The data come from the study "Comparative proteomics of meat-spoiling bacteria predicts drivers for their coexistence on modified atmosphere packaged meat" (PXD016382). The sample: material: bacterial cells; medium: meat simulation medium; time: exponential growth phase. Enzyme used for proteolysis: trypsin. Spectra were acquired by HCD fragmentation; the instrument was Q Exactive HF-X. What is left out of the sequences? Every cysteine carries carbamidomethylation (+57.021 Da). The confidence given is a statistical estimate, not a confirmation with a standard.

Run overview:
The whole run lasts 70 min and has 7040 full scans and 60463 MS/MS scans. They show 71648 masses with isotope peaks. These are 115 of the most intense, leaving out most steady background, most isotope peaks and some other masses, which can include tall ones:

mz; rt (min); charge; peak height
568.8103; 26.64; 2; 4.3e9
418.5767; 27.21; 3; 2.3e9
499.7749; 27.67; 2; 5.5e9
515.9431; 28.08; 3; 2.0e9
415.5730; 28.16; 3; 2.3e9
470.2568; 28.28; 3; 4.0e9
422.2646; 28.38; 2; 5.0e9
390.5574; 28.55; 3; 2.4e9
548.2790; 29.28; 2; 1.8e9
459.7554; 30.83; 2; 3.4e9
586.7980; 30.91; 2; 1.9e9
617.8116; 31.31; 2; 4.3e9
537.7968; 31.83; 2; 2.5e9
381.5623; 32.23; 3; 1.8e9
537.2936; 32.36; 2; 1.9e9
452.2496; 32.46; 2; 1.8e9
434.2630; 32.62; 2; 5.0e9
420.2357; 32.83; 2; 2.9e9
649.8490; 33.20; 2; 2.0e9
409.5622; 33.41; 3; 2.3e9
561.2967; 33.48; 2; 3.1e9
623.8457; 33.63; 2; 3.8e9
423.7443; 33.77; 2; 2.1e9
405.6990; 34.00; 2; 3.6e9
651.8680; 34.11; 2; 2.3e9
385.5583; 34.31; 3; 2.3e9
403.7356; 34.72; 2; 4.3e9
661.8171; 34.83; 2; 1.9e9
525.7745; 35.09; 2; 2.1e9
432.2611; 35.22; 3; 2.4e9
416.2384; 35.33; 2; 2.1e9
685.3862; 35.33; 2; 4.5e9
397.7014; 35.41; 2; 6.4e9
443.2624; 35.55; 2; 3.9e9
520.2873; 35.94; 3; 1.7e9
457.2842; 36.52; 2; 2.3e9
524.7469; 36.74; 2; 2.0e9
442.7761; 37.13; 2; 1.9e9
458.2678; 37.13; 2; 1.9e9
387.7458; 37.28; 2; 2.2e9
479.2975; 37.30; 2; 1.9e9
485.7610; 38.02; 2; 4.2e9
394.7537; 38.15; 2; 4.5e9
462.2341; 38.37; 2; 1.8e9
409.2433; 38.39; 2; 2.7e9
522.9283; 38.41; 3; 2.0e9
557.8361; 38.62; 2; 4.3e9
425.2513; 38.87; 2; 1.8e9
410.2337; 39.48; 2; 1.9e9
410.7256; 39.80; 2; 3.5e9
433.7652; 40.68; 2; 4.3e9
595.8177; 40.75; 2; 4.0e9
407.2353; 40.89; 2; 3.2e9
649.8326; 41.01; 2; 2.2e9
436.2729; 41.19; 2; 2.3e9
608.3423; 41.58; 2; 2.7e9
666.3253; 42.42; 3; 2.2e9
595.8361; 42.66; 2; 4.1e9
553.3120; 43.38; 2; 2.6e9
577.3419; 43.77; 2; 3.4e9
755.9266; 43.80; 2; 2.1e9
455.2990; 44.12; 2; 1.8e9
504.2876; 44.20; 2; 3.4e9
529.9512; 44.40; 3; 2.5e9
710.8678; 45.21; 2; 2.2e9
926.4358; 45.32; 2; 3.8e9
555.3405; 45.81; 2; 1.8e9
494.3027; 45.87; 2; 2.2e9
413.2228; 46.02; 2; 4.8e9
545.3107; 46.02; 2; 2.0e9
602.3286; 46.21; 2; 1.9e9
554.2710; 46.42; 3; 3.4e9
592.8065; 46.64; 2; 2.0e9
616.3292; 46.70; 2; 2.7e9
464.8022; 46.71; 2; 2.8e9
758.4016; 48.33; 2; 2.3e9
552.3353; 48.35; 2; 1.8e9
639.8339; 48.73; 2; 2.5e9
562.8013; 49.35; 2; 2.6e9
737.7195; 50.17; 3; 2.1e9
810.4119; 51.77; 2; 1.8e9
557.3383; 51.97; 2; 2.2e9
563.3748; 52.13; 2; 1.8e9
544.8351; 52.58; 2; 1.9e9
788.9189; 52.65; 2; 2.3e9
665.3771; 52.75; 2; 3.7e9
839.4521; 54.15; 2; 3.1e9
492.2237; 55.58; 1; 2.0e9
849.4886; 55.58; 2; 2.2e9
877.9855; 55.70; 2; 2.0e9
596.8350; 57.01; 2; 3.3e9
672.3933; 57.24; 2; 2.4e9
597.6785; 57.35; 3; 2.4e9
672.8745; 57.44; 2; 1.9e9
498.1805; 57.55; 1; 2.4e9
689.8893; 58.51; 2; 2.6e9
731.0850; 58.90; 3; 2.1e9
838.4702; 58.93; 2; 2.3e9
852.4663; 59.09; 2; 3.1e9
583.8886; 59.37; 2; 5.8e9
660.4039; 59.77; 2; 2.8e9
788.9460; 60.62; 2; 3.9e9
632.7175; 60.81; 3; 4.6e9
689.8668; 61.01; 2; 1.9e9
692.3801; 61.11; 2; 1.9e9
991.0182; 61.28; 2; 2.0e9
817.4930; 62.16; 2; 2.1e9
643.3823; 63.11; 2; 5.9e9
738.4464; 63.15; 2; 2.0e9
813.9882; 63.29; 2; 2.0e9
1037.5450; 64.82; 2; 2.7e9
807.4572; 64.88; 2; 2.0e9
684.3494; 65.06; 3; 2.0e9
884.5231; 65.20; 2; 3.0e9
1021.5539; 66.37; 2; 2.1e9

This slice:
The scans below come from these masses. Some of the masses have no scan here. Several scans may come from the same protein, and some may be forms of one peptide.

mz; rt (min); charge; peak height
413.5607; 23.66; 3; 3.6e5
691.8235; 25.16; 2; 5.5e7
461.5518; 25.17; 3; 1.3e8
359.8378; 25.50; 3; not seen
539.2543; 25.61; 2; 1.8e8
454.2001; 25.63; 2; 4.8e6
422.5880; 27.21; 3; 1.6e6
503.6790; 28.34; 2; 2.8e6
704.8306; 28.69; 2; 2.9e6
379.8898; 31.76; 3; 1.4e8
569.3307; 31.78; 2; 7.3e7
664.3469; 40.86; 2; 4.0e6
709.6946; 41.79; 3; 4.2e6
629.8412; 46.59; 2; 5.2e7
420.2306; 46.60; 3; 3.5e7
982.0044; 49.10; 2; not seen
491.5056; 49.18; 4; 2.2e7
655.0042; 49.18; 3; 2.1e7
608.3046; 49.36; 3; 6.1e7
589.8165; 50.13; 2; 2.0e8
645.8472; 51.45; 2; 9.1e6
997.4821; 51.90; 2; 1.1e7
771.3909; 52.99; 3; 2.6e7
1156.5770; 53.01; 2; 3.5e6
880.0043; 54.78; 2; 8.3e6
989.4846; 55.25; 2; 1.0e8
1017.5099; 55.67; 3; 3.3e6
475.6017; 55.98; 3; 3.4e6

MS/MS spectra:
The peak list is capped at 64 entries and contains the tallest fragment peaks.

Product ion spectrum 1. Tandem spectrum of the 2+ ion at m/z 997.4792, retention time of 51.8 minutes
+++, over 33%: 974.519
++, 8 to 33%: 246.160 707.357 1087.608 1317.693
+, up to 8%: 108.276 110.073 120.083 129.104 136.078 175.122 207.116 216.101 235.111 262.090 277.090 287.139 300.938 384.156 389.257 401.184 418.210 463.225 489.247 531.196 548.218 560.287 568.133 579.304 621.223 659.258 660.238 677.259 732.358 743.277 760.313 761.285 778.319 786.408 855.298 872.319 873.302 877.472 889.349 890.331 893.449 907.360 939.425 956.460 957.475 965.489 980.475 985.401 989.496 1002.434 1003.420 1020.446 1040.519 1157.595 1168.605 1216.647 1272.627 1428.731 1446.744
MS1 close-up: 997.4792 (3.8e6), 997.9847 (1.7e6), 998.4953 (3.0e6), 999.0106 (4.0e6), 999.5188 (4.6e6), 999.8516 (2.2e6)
Peak labels: 120.08: Imm-F | 175.12: y1 | 216.10: b2 | 246.16: y2 | 262.09: int. NM[Oxidation] | 277.09: int. M[Oxidation]E | 287.14: b3 | 384.16: b4-NH3 | 401.18: b4 | 418.21: y4 | 489.25: y5 | 531.20: b5-NH3 | 548.22: b5 | 560.29: y6 | 659.26: b6-H2O | 660.24: b6-NH3 | 677.26: b6 | 707.36: y7 | 761.29: b7-NH3 | 778.32: b7 | 877.47: y9 | 889.35: b8-H2O | 890.33: b8-NH3 | 907.36: b8 | 965.49: parent-CH4SO^2 | 974.52: y10 | 1002.43: b9-H2O | 1003.42: b9-NH3 | 1020.45: b9 | 1087.61: y11 | 1216.65: y12 | 1317.69: y13 | 1428.73: y14-H2O | 1446.74: y14
Best candidate: TNANM[Oxidation]ETEIPGIFAAGDAR
Estimated confidence: secure, 99%
Also possible: none in contention
From: Thioredoxin reductase (trxB, A0A1D2LGG2)

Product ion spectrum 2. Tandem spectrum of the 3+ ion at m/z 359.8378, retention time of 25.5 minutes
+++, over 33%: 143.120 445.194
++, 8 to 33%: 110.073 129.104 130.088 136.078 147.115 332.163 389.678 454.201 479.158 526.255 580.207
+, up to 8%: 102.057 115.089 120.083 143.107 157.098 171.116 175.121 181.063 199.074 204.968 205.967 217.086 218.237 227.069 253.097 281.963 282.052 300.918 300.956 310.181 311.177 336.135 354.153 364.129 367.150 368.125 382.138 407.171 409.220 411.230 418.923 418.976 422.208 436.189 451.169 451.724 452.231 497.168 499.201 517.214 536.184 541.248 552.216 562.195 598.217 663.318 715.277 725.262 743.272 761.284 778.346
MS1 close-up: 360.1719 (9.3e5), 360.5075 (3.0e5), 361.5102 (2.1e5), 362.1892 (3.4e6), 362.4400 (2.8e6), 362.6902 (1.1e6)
Peak labels: 102.06: Imm-E | 110.07: Imm-H | 129.10: y1-H2O | 130.09: y1-NH3 | 136.08: Imm-Y | 143.12: a2 | 147.12: y1 | 171.12: b2 | 199.07: int. DT-H2O | 217.09: int. DT | 253.10: int. DH | 310.18: y2 | 332.16: y5^2 | 364.13: int. EDH-H2O | 368.13: int. DHD | 382.14: int. EDH | 389.68: y6^2 | 411.23: y3 | 445.19: y7-H2O^2 | 454.20: y7^2 | 497.17: int. EDHD | 517.21: int. HDTY | 526.26: y4 | 663.32: y5 | 778.35: y6
Best candidate: GIEDHDTYK
Estimated confidence: secure, 99%
Also possible: none in contention
From: Thioredoxin reductase (trxB, A0A1D2LGG2)

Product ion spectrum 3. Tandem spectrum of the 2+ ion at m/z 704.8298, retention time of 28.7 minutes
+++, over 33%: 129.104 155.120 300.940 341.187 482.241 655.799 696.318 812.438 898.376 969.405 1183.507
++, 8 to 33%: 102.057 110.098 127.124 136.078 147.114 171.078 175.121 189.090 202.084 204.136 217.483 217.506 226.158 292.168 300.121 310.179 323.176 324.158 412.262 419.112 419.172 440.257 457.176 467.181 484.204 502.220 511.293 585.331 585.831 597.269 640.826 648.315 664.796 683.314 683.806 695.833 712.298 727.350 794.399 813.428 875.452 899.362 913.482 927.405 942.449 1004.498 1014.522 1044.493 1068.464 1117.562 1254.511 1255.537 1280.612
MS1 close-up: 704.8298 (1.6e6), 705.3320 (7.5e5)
Peak labels: 102.06: Imm-E | 127.12: a1 | 136.08: Imm-Y | 155.12: b1 | 175.12: y1 | 226.16: b2 | 323.18: b3-H2O | 324.16: b3-NH3 | 341.19: b3 | 412.26: a4 | 440.26: b4 | 482.24: y4 | 511.29: b5 | 597.27: y5 | 695.83: parent-H2O^2 | 696.32: parent-NH3^2 | 712.30: y6 | 898.38: y8 | 927.41: b9 | 969.41: y9 | 1068.46: y10 | 1183.51: y11
Best candidate: [Delta:H(2)C(2)]-KADVAGEDDYSGR
Estimated confidence: uncertain, 55%
Also possible: none in contention
From: Thioredoxin reductase (trxB, A0A1D2LGG2), if the peptide is right

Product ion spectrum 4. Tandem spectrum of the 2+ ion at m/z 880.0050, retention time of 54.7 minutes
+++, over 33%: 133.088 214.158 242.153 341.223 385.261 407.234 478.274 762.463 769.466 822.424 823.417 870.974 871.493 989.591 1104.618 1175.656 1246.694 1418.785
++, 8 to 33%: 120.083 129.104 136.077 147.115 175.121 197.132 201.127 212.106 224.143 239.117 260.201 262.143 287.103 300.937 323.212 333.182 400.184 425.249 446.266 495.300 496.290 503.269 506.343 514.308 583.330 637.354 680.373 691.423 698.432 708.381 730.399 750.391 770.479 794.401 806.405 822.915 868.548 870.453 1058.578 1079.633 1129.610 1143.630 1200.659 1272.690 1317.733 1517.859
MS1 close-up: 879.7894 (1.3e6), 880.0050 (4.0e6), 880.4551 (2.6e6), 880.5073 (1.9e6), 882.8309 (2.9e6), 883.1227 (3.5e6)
Peak labels: 120.08: Imm-F | 129.10: y1-H2O | 147.12: y1 | 201.13: int. VT | 214.16: a2 | 224.14: b2-H2O | 242.15: b2 | 260.20: y2 | 323.21: b3-H2O | 341.22: b3 | 425.25: b4-NH3 | 495.30: y10^2 | 506.34: y4 | 691.42: y6 | 762.46: y7 | 871.49: parent-NH3^2 | 989.59: y10 | 1104.62: y11 | 1175.66: y12 | 1246.69: y13 | 1317.73: y14 | 1418.79: y15 | 1517.86: y16
Best candidate: QIVTAAADGGIAGQFVLK
Estimated confidence: secure, 99%
Also possible: none in contention
From: Thioredoxin reductase (trxB, A0A1D2LGG2)

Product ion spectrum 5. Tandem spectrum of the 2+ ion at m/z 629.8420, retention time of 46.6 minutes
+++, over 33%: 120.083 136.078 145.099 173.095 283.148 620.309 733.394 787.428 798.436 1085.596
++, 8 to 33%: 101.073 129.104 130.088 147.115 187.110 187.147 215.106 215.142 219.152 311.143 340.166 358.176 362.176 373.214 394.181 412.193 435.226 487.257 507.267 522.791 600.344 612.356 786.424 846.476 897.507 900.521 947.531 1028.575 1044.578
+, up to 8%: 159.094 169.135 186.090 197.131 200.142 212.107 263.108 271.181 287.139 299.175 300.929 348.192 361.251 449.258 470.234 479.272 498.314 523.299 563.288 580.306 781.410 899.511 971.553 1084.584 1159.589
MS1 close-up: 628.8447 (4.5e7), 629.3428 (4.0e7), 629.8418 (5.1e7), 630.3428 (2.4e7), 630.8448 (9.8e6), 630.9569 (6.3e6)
Peak labels: 120.08: Imm-F | 129.10: y1-H2O | 130.09: y1-NH3 | 147.12: y1 | 159.09: Imm-W | 187.11: a2 | 215.11: b2 | 361.25: y3 | 362.18: b3 | 449.26: y7^2 | 498.31: y4 | 522.79: y8^2 | 580.31: y9^2 | 612.36: y5 | 781.41: y6-NH3 | 798.44: y6 | 897.51: y7 | 1044.58: y8
Best candidate: VDFVWNHTIK
Estimated confidence: secure, 99%
Also possible: none in contention
From: Thioredoxin reductase (trxB, A0A1D2LGG2)
Probably mixed in: TAGGAIWLNPEK, 2+, precursor 628.85. Ions: 173.10: b2 | 287.14: b4 | 358.18: b5 | 373.21: y3 | 487.26: y4 | 600.34: y5 | 786.42: y6 | 899.51: y7

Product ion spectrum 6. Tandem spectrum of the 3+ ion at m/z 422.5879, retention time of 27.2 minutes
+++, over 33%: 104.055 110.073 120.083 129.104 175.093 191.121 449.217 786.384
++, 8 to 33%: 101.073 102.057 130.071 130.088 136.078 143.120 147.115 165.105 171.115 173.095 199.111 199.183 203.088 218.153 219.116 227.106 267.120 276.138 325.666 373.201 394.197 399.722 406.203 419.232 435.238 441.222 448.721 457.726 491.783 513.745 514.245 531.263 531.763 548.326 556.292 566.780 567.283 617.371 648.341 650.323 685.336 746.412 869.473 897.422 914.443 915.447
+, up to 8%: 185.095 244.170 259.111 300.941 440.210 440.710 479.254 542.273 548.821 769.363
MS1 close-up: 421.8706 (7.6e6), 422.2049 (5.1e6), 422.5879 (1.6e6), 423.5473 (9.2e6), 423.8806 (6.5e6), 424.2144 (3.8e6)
Peak labels: 102.06: Imm-E | 110.07: Imm-H | 129.10: y1-H2O | 130.09: y1-NH3 | 143.12: a2 | 147.12: y1 | 171.12: b2 | 399.72: y7^2 | 435.24: y8^2 | 491.78: y9^2 | 548.33: y10^2 | 869.47: y8
Best candidate: AVIIATGAEHRK
Estimated confidence: probable, 90%
Also possible: none in contention
From: Thioredoxin reductase (trxB, A0A1D2LGG2)
Probably mixed in: MAFQTEHSNAK, 3+, precursor 421.87. Ions: 203.09: b2 | 218.15: y2 | 419.23: y4 | 556.29: y5 | 685.34: y6 | 786.38: y7 | 914.44: y8

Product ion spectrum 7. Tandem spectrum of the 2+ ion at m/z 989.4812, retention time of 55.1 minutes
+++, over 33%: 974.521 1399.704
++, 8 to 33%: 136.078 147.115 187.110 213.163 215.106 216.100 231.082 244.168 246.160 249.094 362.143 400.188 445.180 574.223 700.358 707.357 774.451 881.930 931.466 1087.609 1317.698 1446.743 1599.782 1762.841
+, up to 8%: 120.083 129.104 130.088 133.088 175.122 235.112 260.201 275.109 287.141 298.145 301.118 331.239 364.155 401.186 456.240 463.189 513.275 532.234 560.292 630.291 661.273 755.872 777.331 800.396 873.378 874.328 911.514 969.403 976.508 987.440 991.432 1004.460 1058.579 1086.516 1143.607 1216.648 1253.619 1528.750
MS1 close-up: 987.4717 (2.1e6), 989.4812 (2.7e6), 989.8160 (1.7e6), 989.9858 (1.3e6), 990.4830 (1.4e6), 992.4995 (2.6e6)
Against scan 1, the neutral mass is about 16.00 Da lighter. Recurring here: scan 1's y2, y6, y7, y10, y11, y12, y13 and y14. Shifted by that mass: scan 1's b6 to 661.27, b9 to 1004.46.
Peak labels: 120.08: Imm-F | 175.12: y1 | 216.10: b2 | 246.16: y2 | 287.14: b3 | 362.14: int. MET | 401.19: b4 | 560.29: y6 | 661.27: b6 | 707.36: y7 | 874.33: b8-NH3 | 881.93: y17^2 | 974.52: y10 | 1004.46: b9 | 1087.61: y11 | 1216.65: y12 | 1317.70: y13 | 1446.74: y14 | 1599.78: b16-H2O
Best candidate: TNANMETEIPGIFAAGDAR
Estimated confidence: secure, 99%
Also possible: none in contention
From: Thioredoxin reductase (trxB, A0A1D2LGG2)

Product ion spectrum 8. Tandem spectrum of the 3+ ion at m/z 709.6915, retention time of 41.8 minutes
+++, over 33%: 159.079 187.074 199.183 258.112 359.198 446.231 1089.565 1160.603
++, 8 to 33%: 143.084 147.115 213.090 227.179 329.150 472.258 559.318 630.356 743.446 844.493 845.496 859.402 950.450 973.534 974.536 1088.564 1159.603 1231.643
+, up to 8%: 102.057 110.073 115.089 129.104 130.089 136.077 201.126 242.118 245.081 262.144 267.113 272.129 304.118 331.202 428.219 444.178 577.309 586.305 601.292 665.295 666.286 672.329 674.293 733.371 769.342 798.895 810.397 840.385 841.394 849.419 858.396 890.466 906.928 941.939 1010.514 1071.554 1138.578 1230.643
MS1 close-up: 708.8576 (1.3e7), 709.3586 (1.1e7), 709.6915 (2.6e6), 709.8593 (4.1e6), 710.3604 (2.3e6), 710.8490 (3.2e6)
Peak labels: 110.07: Imm-H | 129.10: y1-H2O | 130.09: y1-NH3 | 147.12: y1 | 199.18: a2 | 227.18: b2 | 472.26: y4 | 586.31: y5 | 733.37: y13^2 | 798.90: y14^2 | 810.40: y7 | 849.42: y15^2 | 906.93: y16^2 | 941.94: y17-NH3^2 | 950.45: y17^2 | 1010.51: y9 | 1138.58: y10
Best candidate: LLSDTMNNVQSLSHNPNNK isolated at M+1
Estimated confidence: secure, 99%
Also possible: none in contention
From: Putative motility gene repressor MogR (BTBSAS_40082, A0A1D2LUA1)

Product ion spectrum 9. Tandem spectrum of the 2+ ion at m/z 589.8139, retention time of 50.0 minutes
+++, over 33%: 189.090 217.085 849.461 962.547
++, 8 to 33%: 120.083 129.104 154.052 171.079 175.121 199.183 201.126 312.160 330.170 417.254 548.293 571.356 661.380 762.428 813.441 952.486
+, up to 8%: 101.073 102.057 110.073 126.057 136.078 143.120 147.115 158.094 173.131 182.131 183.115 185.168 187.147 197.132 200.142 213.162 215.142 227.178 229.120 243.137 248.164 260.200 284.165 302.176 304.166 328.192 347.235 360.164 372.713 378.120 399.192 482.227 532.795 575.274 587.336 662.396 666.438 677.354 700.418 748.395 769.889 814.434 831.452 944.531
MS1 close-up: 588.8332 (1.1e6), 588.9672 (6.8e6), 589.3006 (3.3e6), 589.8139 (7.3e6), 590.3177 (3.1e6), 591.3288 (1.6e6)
Peak labels: 102.06: Imm-E | 158.09: y1-NH3 | 173.13: int. LS-CO | 175.12: y1 | 183.12: int. LS-H2O | 187.15: int. TL-CO | 189.09: a2 | 197.13: int. TL-H2O | 201.13: int. LS | 215.14: int. TL | 217.09: b2 | 243.14: int. EL | 302.18: a3 | 304.17: y2 | 312.16: b3-H2O | 330.17: b3 | 372.71: y6-H2O^2 | 399.19: b4-H2O | 417.25: y3 | 548.29: y4 | 661.38: y5 | 762.43: y6 | 831.45: y7-H2O | 849.46: y7 | 944.53: y8-H2O | 962.55: y8
Best candidate: SELSTLMIER
Estimated confidence: probable, 90%
Also possible: none in contention
From: Thioredoxin reductase (trxB, A0A1D2LGG2)

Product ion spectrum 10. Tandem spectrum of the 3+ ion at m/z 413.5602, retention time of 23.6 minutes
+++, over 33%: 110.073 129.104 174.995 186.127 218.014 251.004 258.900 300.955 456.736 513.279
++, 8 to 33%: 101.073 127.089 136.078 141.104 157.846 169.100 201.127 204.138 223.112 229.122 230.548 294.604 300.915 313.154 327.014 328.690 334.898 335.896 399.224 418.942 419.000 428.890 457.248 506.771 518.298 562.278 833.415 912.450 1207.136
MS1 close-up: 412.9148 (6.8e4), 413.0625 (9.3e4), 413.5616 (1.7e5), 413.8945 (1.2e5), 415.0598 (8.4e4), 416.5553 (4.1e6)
Peak labels: none
Best candidate: unassigned

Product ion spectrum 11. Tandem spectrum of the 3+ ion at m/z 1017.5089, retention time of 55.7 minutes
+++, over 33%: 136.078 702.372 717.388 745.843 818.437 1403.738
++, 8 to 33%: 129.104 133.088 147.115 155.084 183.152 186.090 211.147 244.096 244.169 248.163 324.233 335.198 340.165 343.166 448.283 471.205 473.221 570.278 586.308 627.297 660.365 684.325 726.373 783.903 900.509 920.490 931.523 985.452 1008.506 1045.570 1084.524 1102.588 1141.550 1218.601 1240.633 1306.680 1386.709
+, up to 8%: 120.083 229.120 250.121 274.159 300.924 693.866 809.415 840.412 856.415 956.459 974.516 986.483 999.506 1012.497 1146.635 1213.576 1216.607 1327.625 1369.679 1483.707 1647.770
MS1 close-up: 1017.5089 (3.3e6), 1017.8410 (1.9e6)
Peak labels: 120.08: Imm-F | 129.10: a2 | 136.08: Imm-Y | 147.12: y1 | 155.08: int. PG | 186.09: int. GQ | 229.12: int. EV | 244.10: int. EN | 248.16: y2 | 335.20: y3 | 340.17: int. PGGQ | 343.17: int. VEN | 448.28: y4 | 471.21: int. PGGQM | 473.22: int. QMVN | 570.28: int. PGGQMV | 586.31: int. PGFGNI | 627.30: b7 | 660.37: y6 | 693.87: y14-NH3^2 | 702.37: y14^2 | 717.39: y7 | 726.37: b8 | 783.90: y15^2 | 818.44: y8 | 840.41: b9 | 931.52: y9 | 1012.50: b11 | 1045.57: y10 | 1102.59: y11 | 1141.55: b12 | 1306.68: y13 | 1386.71: y14-NH3 | 1403.74: y14 | 1483.71: b15
Best candidate: GVPGGQMVNTAEVENYPGFGNITGPDLSTK isolated at M+1
Estimated confidence: secure, 98%
Also possible: none in contention
From: Thioredoxin reductase (trxB, A0A1D2LGG2)

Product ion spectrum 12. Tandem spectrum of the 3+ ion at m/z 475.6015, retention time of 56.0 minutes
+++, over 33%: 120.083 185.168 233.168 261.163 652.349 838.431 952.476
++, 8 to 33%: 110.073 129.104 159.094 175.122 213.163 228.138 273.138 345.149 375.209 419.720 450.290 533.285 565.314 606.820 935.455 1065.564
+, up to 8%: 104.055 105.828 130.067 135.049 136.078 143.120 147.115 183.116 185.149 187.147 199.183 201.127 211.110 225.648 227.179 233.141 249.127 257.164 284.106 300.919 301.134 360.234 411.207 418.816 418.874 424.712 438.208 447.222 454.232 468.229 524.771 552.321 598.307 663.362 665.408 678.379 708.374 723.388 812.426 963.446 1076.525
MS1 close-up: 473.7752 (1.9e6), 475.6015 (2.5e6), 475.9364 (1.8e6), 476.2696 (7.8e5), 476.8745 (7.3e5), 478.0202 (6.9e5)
Peak labels: 120.08: Imm-F | 159.09: Imm-W | 175.12: y1 | 185.17: a2 | 213.16: b2 | 225.65: y3^2 | 228.14: int. IN | 233.17: int. LF-CO | 261.16: int. LF | 273.14: int. NW-CO | 301.13: int. NW | 360.23: b3 | 375.21: int. FIN | 411.21: y6-NH3^2 | 419.72: y6^2 | 450.29: y3 | 468.23: y7-NH3^2 | 524.77: y8-NH3^2 | 533.29: y8^2 | 565.31: y4 | 598.31: y9-NH3^2 | 606.82: y9^2 | 652.35: y5 | 663.36: y10^2 | 838.43: y6 | 935.46: y7-NH3 | 952.48: y7 | 1065.56: y8
Best candidate: VLFINWSDFKR
Estimated confidence: secure, 99%
Also possible: none in contention
From: YcxB-like protein domain-containing protein (BTBSAS_100010, A0A2X0S337)

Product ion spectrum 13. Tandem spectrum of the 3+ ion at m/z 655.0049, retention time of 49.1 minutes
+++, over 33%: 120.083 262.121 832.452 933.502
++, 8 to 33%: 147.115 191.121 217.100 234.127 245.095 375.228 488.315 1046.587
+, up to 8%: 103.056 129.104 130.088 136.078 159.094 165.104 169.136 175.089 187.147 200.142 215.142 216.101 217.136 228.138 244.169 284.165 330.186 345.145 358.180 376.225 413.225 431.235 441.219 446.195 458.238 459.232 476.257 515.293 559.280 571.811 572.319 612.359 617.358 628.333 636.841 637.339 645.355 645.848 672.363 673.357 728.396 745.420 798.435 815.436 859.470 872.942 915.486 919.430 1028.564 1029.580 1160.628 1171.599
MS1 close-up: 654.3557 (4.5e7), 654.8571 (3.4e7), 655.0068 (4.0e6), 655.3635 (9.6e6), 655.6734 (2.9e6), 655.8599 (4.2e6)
Compared with scan 5, the neutral mass is about 704.32 Da heavier. The peaks in common include that scan's y1, y5 and y6. Moved by the same mass: scan 5's b2 to 919.43 (b8 here).
Peak labels: 120.08: Imm-F | 129.10: y1-H2O | 130.09: y1-NH3 | 147.12: y1 | 159.09: Imm-W | 191.12: a2 | 612.36: y5 | 798.44: y6 | 815.44: y13^2 | 872.94: y14^2 | 919.43: b8
Best candidate: AFDNEKVDFVWNHTIK
Estimated confidence: probable, 90%
Also possible: none in contention
From: Thioredoxin reductase (trxB, A0A1D2LGG2)
Probably mixed in: FNLTSQEILDK, 2+, precursor 654.36. Ions: 262.12: b2 | 375.23: y3 | 476.26: b4 | 488.32: y4 | 617.36: y5 | 745.42: y6 | 832.45: y7 | 933.50: y8 | 1046.59: y9 | 1160.63: y10

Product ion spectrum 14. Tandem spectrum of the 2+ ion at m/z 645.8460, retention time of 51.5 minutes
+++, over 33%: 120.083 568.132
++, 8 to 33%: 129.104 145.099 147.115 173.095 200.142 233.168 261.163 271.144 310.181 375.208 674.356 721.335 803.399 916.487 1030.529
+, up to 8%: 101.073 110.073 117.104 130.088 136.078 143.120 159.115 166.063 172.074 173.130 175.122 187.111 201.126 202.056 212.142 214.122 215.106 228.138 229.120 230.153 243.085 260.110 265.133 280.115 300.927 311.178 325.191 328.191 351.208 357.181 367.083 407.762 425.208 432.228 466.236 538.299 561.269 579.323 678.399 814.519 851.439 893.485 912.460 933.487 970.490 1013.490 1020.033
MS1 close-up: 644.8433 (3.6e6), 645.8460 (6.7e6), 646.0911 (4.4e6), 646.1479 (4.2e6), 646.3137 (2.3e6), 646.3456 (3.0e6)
Peak labels: 101.07: Imm-Q | 120.08: Imm-F | 175.12: y1 | 233.17: a2 | 261.16: b2 | 357.18: int. NLE | 375.21: b3 | 432.23: y3 | 561.27: y4 | 674.36: y5 | 803.40: y6 | 916.49: y7 | 1030.53: y8
Best candidate: FLNLELEQER
Estimated confidence: secure, 99%
Also possible: none in contention
From: Putative motility gene repressor MogR (BTBSAS_40082, A0A1D2LUA1)

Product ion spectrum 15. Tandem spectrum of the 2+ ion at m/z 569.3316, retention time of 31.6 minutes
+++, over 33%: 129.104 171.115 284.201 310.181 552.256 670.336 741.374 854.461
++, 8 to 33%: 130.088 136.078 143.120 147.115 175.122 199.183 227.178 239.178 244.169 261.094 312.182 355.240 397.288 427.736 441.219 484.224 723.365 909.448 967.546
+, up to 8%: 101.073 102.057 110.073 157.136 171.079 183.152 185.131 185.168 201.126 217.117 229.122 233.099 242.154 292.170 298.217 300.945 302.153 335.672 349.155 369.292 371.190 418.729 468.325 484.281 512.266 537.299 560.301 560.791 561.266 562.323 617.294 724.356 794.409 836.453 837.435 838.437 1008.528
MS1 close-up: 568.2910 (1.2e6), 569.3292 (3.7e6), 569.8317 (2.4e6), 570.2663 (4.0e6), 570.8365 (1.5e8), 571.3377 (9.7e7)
Relative to scan 6, the neutral mass is about 128.09 Da lighter. The peaks in common include scan 6's b2. Moved by the same mass, divided by the ion's charge: that scan's y7^2 to 335.67 (y6^2 here), y8 to 741.37 (y7 here), y8^2 to 371.19 (y7^2 here), y9^2 to 427.74 (y8^2 here), y10^2 to 484.28 (y9^2 here).
Peak labels: 102.06: Imm-E | 110.07: Imm-H | 143.12: a2 | 157.14: int. IA-CO | 171.12: b2 | 175.12: y1 | 185.13: int. IA | 199.18: int. II-CO | 227.18: int. II | 284.20: b3 | 298.22: int. IIA | 312.18: y2 | 335.67: y6^2 | 369.29: a4 | 371.19: y7^2 | 397.29: b4 | 418.73: y8-H2O^2 | 427.74: y8^2 | 468.33: b5 | 484.28: y9^2 | 512.27: y4 | 552.26: y5-NH3 | 670.34: y6 | 723.37: y7-H2O | 741.37: y7 | 836.45: y8-H2O | 837.44: y8-NH3 | 838.44: y8-NH3+i | 854.46: y8 | 967.55: y9
Best candidate: AVIIATGAEHR
Estimated confidence: secure, 99%
Also possible: none in contention
From: Thioredoxin reductase (trxB, A0A1D2LGG2)

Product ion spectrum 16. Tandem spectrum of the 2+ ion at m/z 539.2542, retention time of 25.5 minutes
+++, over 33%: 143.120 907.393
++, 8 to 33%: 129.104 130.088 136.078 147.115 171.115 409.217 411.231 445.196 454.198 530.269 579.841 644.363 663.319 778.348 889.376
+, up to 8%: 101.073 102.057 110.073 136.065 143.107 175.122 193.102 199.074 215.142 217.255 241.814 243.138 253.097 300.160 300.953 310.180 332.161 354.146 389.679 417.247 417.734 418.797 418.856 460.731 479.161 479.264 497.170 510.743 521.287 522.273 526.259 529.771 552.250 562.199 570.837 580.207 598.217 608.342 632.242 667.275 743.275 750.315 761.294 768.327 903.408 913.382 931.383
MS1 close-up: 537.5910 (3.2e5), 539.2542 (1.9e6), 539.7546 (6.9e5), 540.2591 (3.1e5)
Same neutral mass as scan 2, in a different charge state and at about the same time. Recurring here: scan 2's y2, y3, y4, y5, y5^2, y6, y6^2 and y7^2.
Peak labels: 102.06: Imm-E | 110.07: Imm-H | 129.10: y1-H2O | 130.09: y1-NH3 | 136.08: Imm-Y | 143.12: a2 | 147.12: y1 | 171.12: b2 | 215.14: int. IE-CO | 243.14: int. IE | 253.10: int. DH | 300.16: b3 | 310.18: y2 | 332.16: y5^2 | 354.15: int. HDT | 389.68: y6^2 | 411.23: y3 | 445.20: y7-H2O^2 | 454.20: y7^2 | 497.17: int. EDHD | 510.74: y8^2 | 526.26: y4 | 552.25: b5 | 663.32: y5 | 667.28: b6 | 750.32: b7-H2O | 768.33: b7 | 778.35: y6 | 889.38: y7-H2O | 907.39: y7 | 913.38: b8-H2O
Best candidate: GIEDHDTYK
Estimated confidence: secure, 99%
Also possible: none in contention
From: Thioredoxin reductase (trxB, A0A1D2LGG2)

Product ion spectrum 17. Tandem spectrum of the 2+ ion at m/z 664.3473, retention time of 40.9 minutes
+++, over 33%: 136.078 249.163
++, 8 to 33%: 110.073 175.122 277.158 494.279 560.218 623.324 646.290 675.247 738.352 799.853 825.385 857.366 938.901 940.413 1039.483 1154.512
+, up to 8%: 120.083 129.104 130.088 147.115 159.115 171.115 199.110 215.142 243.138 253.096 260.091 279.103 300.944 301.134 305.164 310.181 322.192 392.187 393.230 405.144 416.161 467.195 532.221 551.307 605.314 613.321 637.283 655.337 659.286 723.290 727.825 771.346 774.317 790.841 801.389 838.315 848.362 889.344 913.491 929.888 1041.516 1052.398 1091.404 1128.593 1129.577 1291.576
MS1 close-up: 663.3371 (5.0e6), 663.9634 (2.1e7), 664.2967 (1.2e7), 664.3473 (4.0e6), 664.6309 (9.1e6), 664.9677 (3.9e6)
Peak labels: 120.08: Imm-F | 129.10: y1-H2O | 130.09: y1-NH3 | 136.08: Imm-Y | 147.12: y1 | 171.12: a2 | 199.11: b2 | 310.18: y2 | 392.19: y6-NH3^2 | 613.32: y10^2 | 913.49: y7 | 1128.59: y9
Best candidate: TPSQLQNTFYK isolated at M+1
Estimated confidence: probable, 90%
Also possible: none in contention
From: Putative motility gene repressor MogR (BTBSAS_40082, A0A1D2LUA1)

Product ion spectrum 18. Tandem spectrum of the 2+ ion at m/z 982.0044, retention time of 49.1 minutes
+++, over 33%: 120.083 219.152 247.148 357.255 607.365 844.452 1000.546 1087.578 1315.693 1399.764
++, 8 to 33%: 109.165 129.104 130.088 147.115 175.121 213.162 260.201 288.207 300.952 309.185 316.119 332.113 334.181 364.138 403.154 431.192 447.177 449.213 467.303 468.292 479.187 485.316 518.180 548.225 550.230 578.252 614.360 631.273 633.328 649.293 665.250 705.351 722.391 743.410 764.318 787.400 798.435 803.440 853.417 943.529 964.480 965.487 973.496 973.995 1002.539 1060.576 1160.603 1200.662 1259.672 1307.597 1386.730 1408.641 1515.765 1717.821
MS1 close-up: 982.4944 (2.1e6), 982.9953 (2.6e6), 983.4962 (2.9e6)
Peak labels: 120.08: Imm-F | 129.10: y1-H2O | 130.09: y1-NH3 | 147.12: y1 | 260.20: y2 | 798.44: y6 | 973.50: parent-NH3^2 | 974.00: parent-NH3^2+i
Best candidate: AFDNEKVDFVWNHTIK
Estimated confidence: probable, 90%
Also possible: none in contention
From: Thioredoxin reductase (trxB, A0A1D2LGG2)

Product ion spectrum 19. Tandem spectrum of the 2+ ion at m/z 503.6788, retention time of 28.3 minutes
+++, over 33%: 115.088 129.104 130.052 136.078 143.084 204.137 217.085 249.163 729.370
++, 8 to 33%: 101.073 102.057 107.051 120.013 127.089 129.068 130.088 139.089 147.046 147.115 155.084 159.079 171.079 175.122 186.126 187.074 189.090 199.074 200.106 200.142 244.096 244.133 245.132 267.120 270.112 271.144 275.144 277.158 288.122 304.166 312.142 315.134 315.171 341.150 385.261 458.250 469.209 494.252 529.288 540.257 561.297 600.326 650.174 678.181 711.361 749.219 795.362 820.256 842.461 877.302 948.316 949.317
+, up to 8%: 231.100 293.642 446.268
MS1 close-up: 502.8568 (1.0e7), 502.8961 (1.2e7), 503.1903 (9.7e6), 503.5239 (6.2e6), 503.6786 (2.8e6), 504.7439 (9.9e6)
Peak labels: none
Best candidate: not identified

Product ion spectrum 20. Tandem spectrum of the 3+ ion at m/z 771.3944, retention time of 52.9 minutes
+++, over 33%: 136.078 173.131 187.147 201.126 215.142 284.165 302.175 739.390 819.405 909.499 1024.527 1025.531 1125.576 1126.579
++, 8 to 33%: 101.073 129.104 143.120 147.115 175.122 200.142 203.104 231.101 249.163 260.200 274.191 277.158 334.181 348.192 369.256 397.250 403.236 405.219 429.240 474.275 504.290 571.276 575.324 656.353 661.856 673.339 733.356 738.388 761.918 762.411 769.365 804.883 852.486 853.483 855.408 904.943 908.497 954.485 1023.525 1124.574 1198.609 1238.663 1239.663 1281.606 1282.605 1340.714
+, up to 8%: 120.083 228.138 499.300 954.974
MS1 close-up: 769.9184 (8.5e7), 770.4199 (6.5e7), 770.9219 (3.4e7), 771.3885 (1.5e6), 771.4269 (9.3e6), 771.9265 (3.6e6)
Peak labels: 101.07: Imm-Q | 120.08: Imm-F | 129.10: y1-H2O | 136.08: Imm-Y | 147.12: y1 | 249.16: a2 | 277.16: b2 | 405.22: b3 | 504.29: b4 | 733.36: y7 | 769.37: y14^2 | 804.88: y15^2 | 855.41: y16^2 | 904.94: y17^2 | 954.49: y18^2
Best candidate: YLQVVTAAFQSYAHGTNDAQK
Estimated confidence: probable, 90%
Also possible: none in contention
From: Inorganic phosphate transporter (pitB, A0A1D2KYN1)

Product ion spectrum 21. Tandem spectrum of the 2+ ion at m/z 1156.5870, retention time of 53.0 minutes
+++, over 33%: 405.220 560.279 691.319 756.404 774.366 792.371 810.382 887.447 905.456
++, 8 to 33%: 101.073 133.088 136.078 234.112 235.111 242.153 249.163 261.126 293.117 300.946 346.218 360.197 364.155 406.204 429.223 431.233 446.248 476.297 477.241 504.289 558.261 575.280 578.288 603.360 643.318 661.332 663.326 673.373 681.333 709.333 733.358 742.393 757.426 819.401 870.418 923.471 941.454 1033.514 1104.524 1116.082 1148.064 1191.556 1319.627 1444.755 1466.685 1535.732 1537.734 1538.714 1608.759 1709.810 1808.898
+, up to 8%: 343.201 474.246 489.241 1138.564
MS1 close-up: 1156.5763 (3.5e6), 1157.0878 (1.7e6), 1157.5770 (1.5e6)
The same neutral mass as scan 20, in a different charge state and at about the same time. The peaks in common include scan 20's b3, b4 and y7.
Peak labels: 101.07: Imm-Q | 136.08: Imm-Y | 249.16: a2 | 343.20: int. VTAA | 346.22: y3 | 405.22: b3 | 476.30: a4 | 504.29: b4 | 558.26: y5-NH3 | 603.36: b5 | 733.36: y7 | 870.42: y8 | 941.45: y9 | 1104.52: y10 | 1148.06: parent-NH3^2 | 1191.56: y11 | 1319.63: y12 | 1466.69: y13 | 1537.73: y14 | 1608.76: y15 | 1709.81: y16
Best candidate: YLQVVTAAFQSYAHGTNDAQK
Estimated confidence: secure, 99%
Also possible: none in contention
From: Inorganic phosphate transporter (pitB, A0A1D2KYN1)

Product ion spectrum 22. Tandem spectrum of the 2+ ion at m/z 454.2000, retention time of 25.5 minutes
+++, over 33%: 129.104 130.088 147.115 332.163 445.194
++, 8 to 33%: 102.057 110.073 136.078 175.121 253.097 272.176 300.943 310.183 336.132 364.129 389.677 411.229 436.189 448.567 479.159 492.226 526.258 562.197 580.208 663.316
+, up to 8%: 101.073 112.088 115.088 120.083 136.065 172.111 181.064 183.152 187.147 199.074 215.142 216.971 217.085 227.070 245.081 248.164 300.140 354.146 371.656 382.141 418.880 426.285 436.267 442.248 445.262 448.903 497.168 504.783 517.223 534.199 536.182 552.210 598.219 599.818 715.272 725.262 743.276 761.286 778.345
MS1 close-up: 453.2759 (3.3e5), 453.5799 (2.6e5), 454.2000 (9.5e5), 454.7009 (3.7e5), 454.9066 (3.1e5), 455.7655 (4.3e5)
Compared with scan 2, this peptide measures about 170.11 Da lighter. Shared peaks include scan 2's y1, y2, y3, y4, y5, y5^2, y6 and y6^2.
Peak labels: 102.06: a1 | 110.07: Imm-H | 129.10: y1-H2O | 130.09: y1-NH3 | 136.08: Imm-Y | 147.12: y1 | 217.09: a2 | 227.07: b2-H2O | 245.08: b2 | 253.10: int. DH | 310.18: y2 | 332.16: y5^2 | 354.15: a3 | 364.13: b3-H2O | 382.14: b3 | 389.68: y6^2 | 411.23: y3 | 445.19: parent-H2O^2 | 479.16: b4-H2O | 497.17: b4 | 526.26: y4 | 580.21: b5-H2O | 598.22: b5 | 663.32: y5 | 743.28: b6-H2O | 761.29: b6 | 778.35: y6
Best candidate: EDHDTYK
Estimated confidence: secure, 99%
Also possible: none in contention
From: Thioredoxin reductase (trxB, A0A1D2LGG2)

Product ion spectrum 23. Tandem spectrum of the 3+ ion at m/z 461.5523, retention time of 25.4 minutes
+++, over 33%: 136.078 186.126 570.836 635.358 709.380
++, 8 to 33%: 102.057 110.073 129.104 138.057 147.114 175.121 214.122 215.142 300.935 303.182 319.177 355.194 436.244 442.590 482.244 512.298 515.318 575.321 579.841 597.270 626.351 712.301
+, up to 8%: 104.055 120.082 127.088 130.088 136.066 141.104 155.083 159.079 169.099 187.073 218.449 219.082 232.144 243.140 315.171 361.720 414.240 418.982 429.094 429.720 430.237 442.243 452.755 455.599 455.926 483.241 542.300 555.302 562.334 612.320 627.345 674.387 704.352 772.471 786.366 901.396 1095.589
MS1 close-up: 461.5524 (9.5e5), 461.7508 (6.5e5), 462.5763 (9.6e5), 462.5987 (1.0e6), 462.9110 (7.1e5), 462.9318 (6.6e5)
Peak labels: 102.06: Imm-E | 136.08: Imm-Y | 175.12: y1 | 232.14: y2 | 243.14: b5^2 | 315.17: b3 | 319.18: y3 | 414.24: b4 | 482.24: y4 | 542.30: b6 | 597.27: y5 | 712.30: y6 | 786.37: b8 | 901.40: b9
Best candidate: KADVAGEDDYSGR
Estimated confidence: secure, 99%
Also possible: none in contention
From: Thioredoxin reductase (trxB, A0A1D2LGG2)

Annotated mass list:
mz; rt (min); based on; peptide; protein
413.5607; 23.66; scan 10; no label; -
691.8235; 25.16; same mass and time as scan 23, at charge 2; KADVAGEDDYSGR; trxB
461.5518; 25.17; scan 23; KADVAGEDDYSGR; trxB
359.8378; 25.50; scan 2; GIEDHDTYK; trxB
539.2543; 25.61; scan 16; GIEDHDTYK; trxB
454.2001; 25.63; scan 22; EDHDTYK; trxB
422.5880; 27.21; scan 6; AVIIATGAEHRK; trxB
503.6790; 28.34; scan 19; no label; -
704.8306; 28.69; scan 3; [Delta:H(2)C(2)]-KADVAGEDDYSGR (uncertain); trxB, if the peptide is right
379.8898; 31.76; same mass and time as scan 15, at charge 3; AVIIATGAEHR; trxB
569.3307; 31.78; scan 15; AVIIATGAEHR; trxB
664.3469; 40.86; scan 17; TPSQLQNTFYK isolated at M+1; Putative motility gene repressor MogR (A0A1D2LUA1)
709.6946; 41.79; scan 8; LLSDTMNNVQSLSHNPNNK isolated at M+1; Putative motility gene repressor MogR (A0A1D2LUA1)
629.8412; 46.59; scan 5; VDFVWNHTIK; trxB
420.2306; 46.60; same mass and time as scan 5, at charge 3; VDFVWNHTIK; trxB
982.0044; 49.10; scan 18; AFDNEKVDFVWNHTIK; trxB
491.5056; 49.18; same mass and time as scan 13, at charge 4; AFDNEKVDFVWNHTIK; trxB
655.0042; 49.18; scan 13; AFDNEKVDFVWNHTIK; trxB
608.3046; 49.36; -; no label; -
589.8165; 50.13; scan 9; SELSTLMIER; trxB
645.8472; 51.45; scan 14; FLNLELEQER; Putative motility gene repressor MogR (A0A1D2LUA1)
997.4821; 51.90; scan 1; TNANM[Oxidation]ETEIPGIFAAGDAR; trxB
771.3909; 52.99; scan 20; YLQVVTAAFQSYAHGTNDAQK; pitB
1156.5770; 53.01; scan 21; YLQVVTAAFQSYAHGTNDAQK; pitB
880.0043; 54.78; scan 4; QIVTAAADGGIAGQFVLK; trxB
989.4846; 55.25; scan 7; TNANMETEIPGIFAAGDAR; trxB
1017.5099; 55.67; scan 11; GVPGGQMVNTAEVENYPGFGNITGPDLSTK isolated at M+1; trxB
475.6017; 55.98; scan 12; VLFINWSDFKR; YcxB-like protein domain-containing protein (A0A2X0S337)

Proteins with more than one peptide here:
- Scans 1, 2, 4, 5, 6, 7, 9, 11, 13, 15, 16, 18, 22 and 23: 11 peptides of Thioredoxin reductase (trxB, A0A1D2LGG2). These scans cover residues 29-68, 87-95, 108-131, 191-206, 263-281 and 287-304 of its 319 residues. Scan 3 may belong here too.
- Scans 8, 14 and 17: 3 peptides of Putative motility gene repressor MogR (BTBSAS_40082, A0A1D2LUA1). These scans cover residues 112-122, 174-192 and 236-245 of its 303 residues.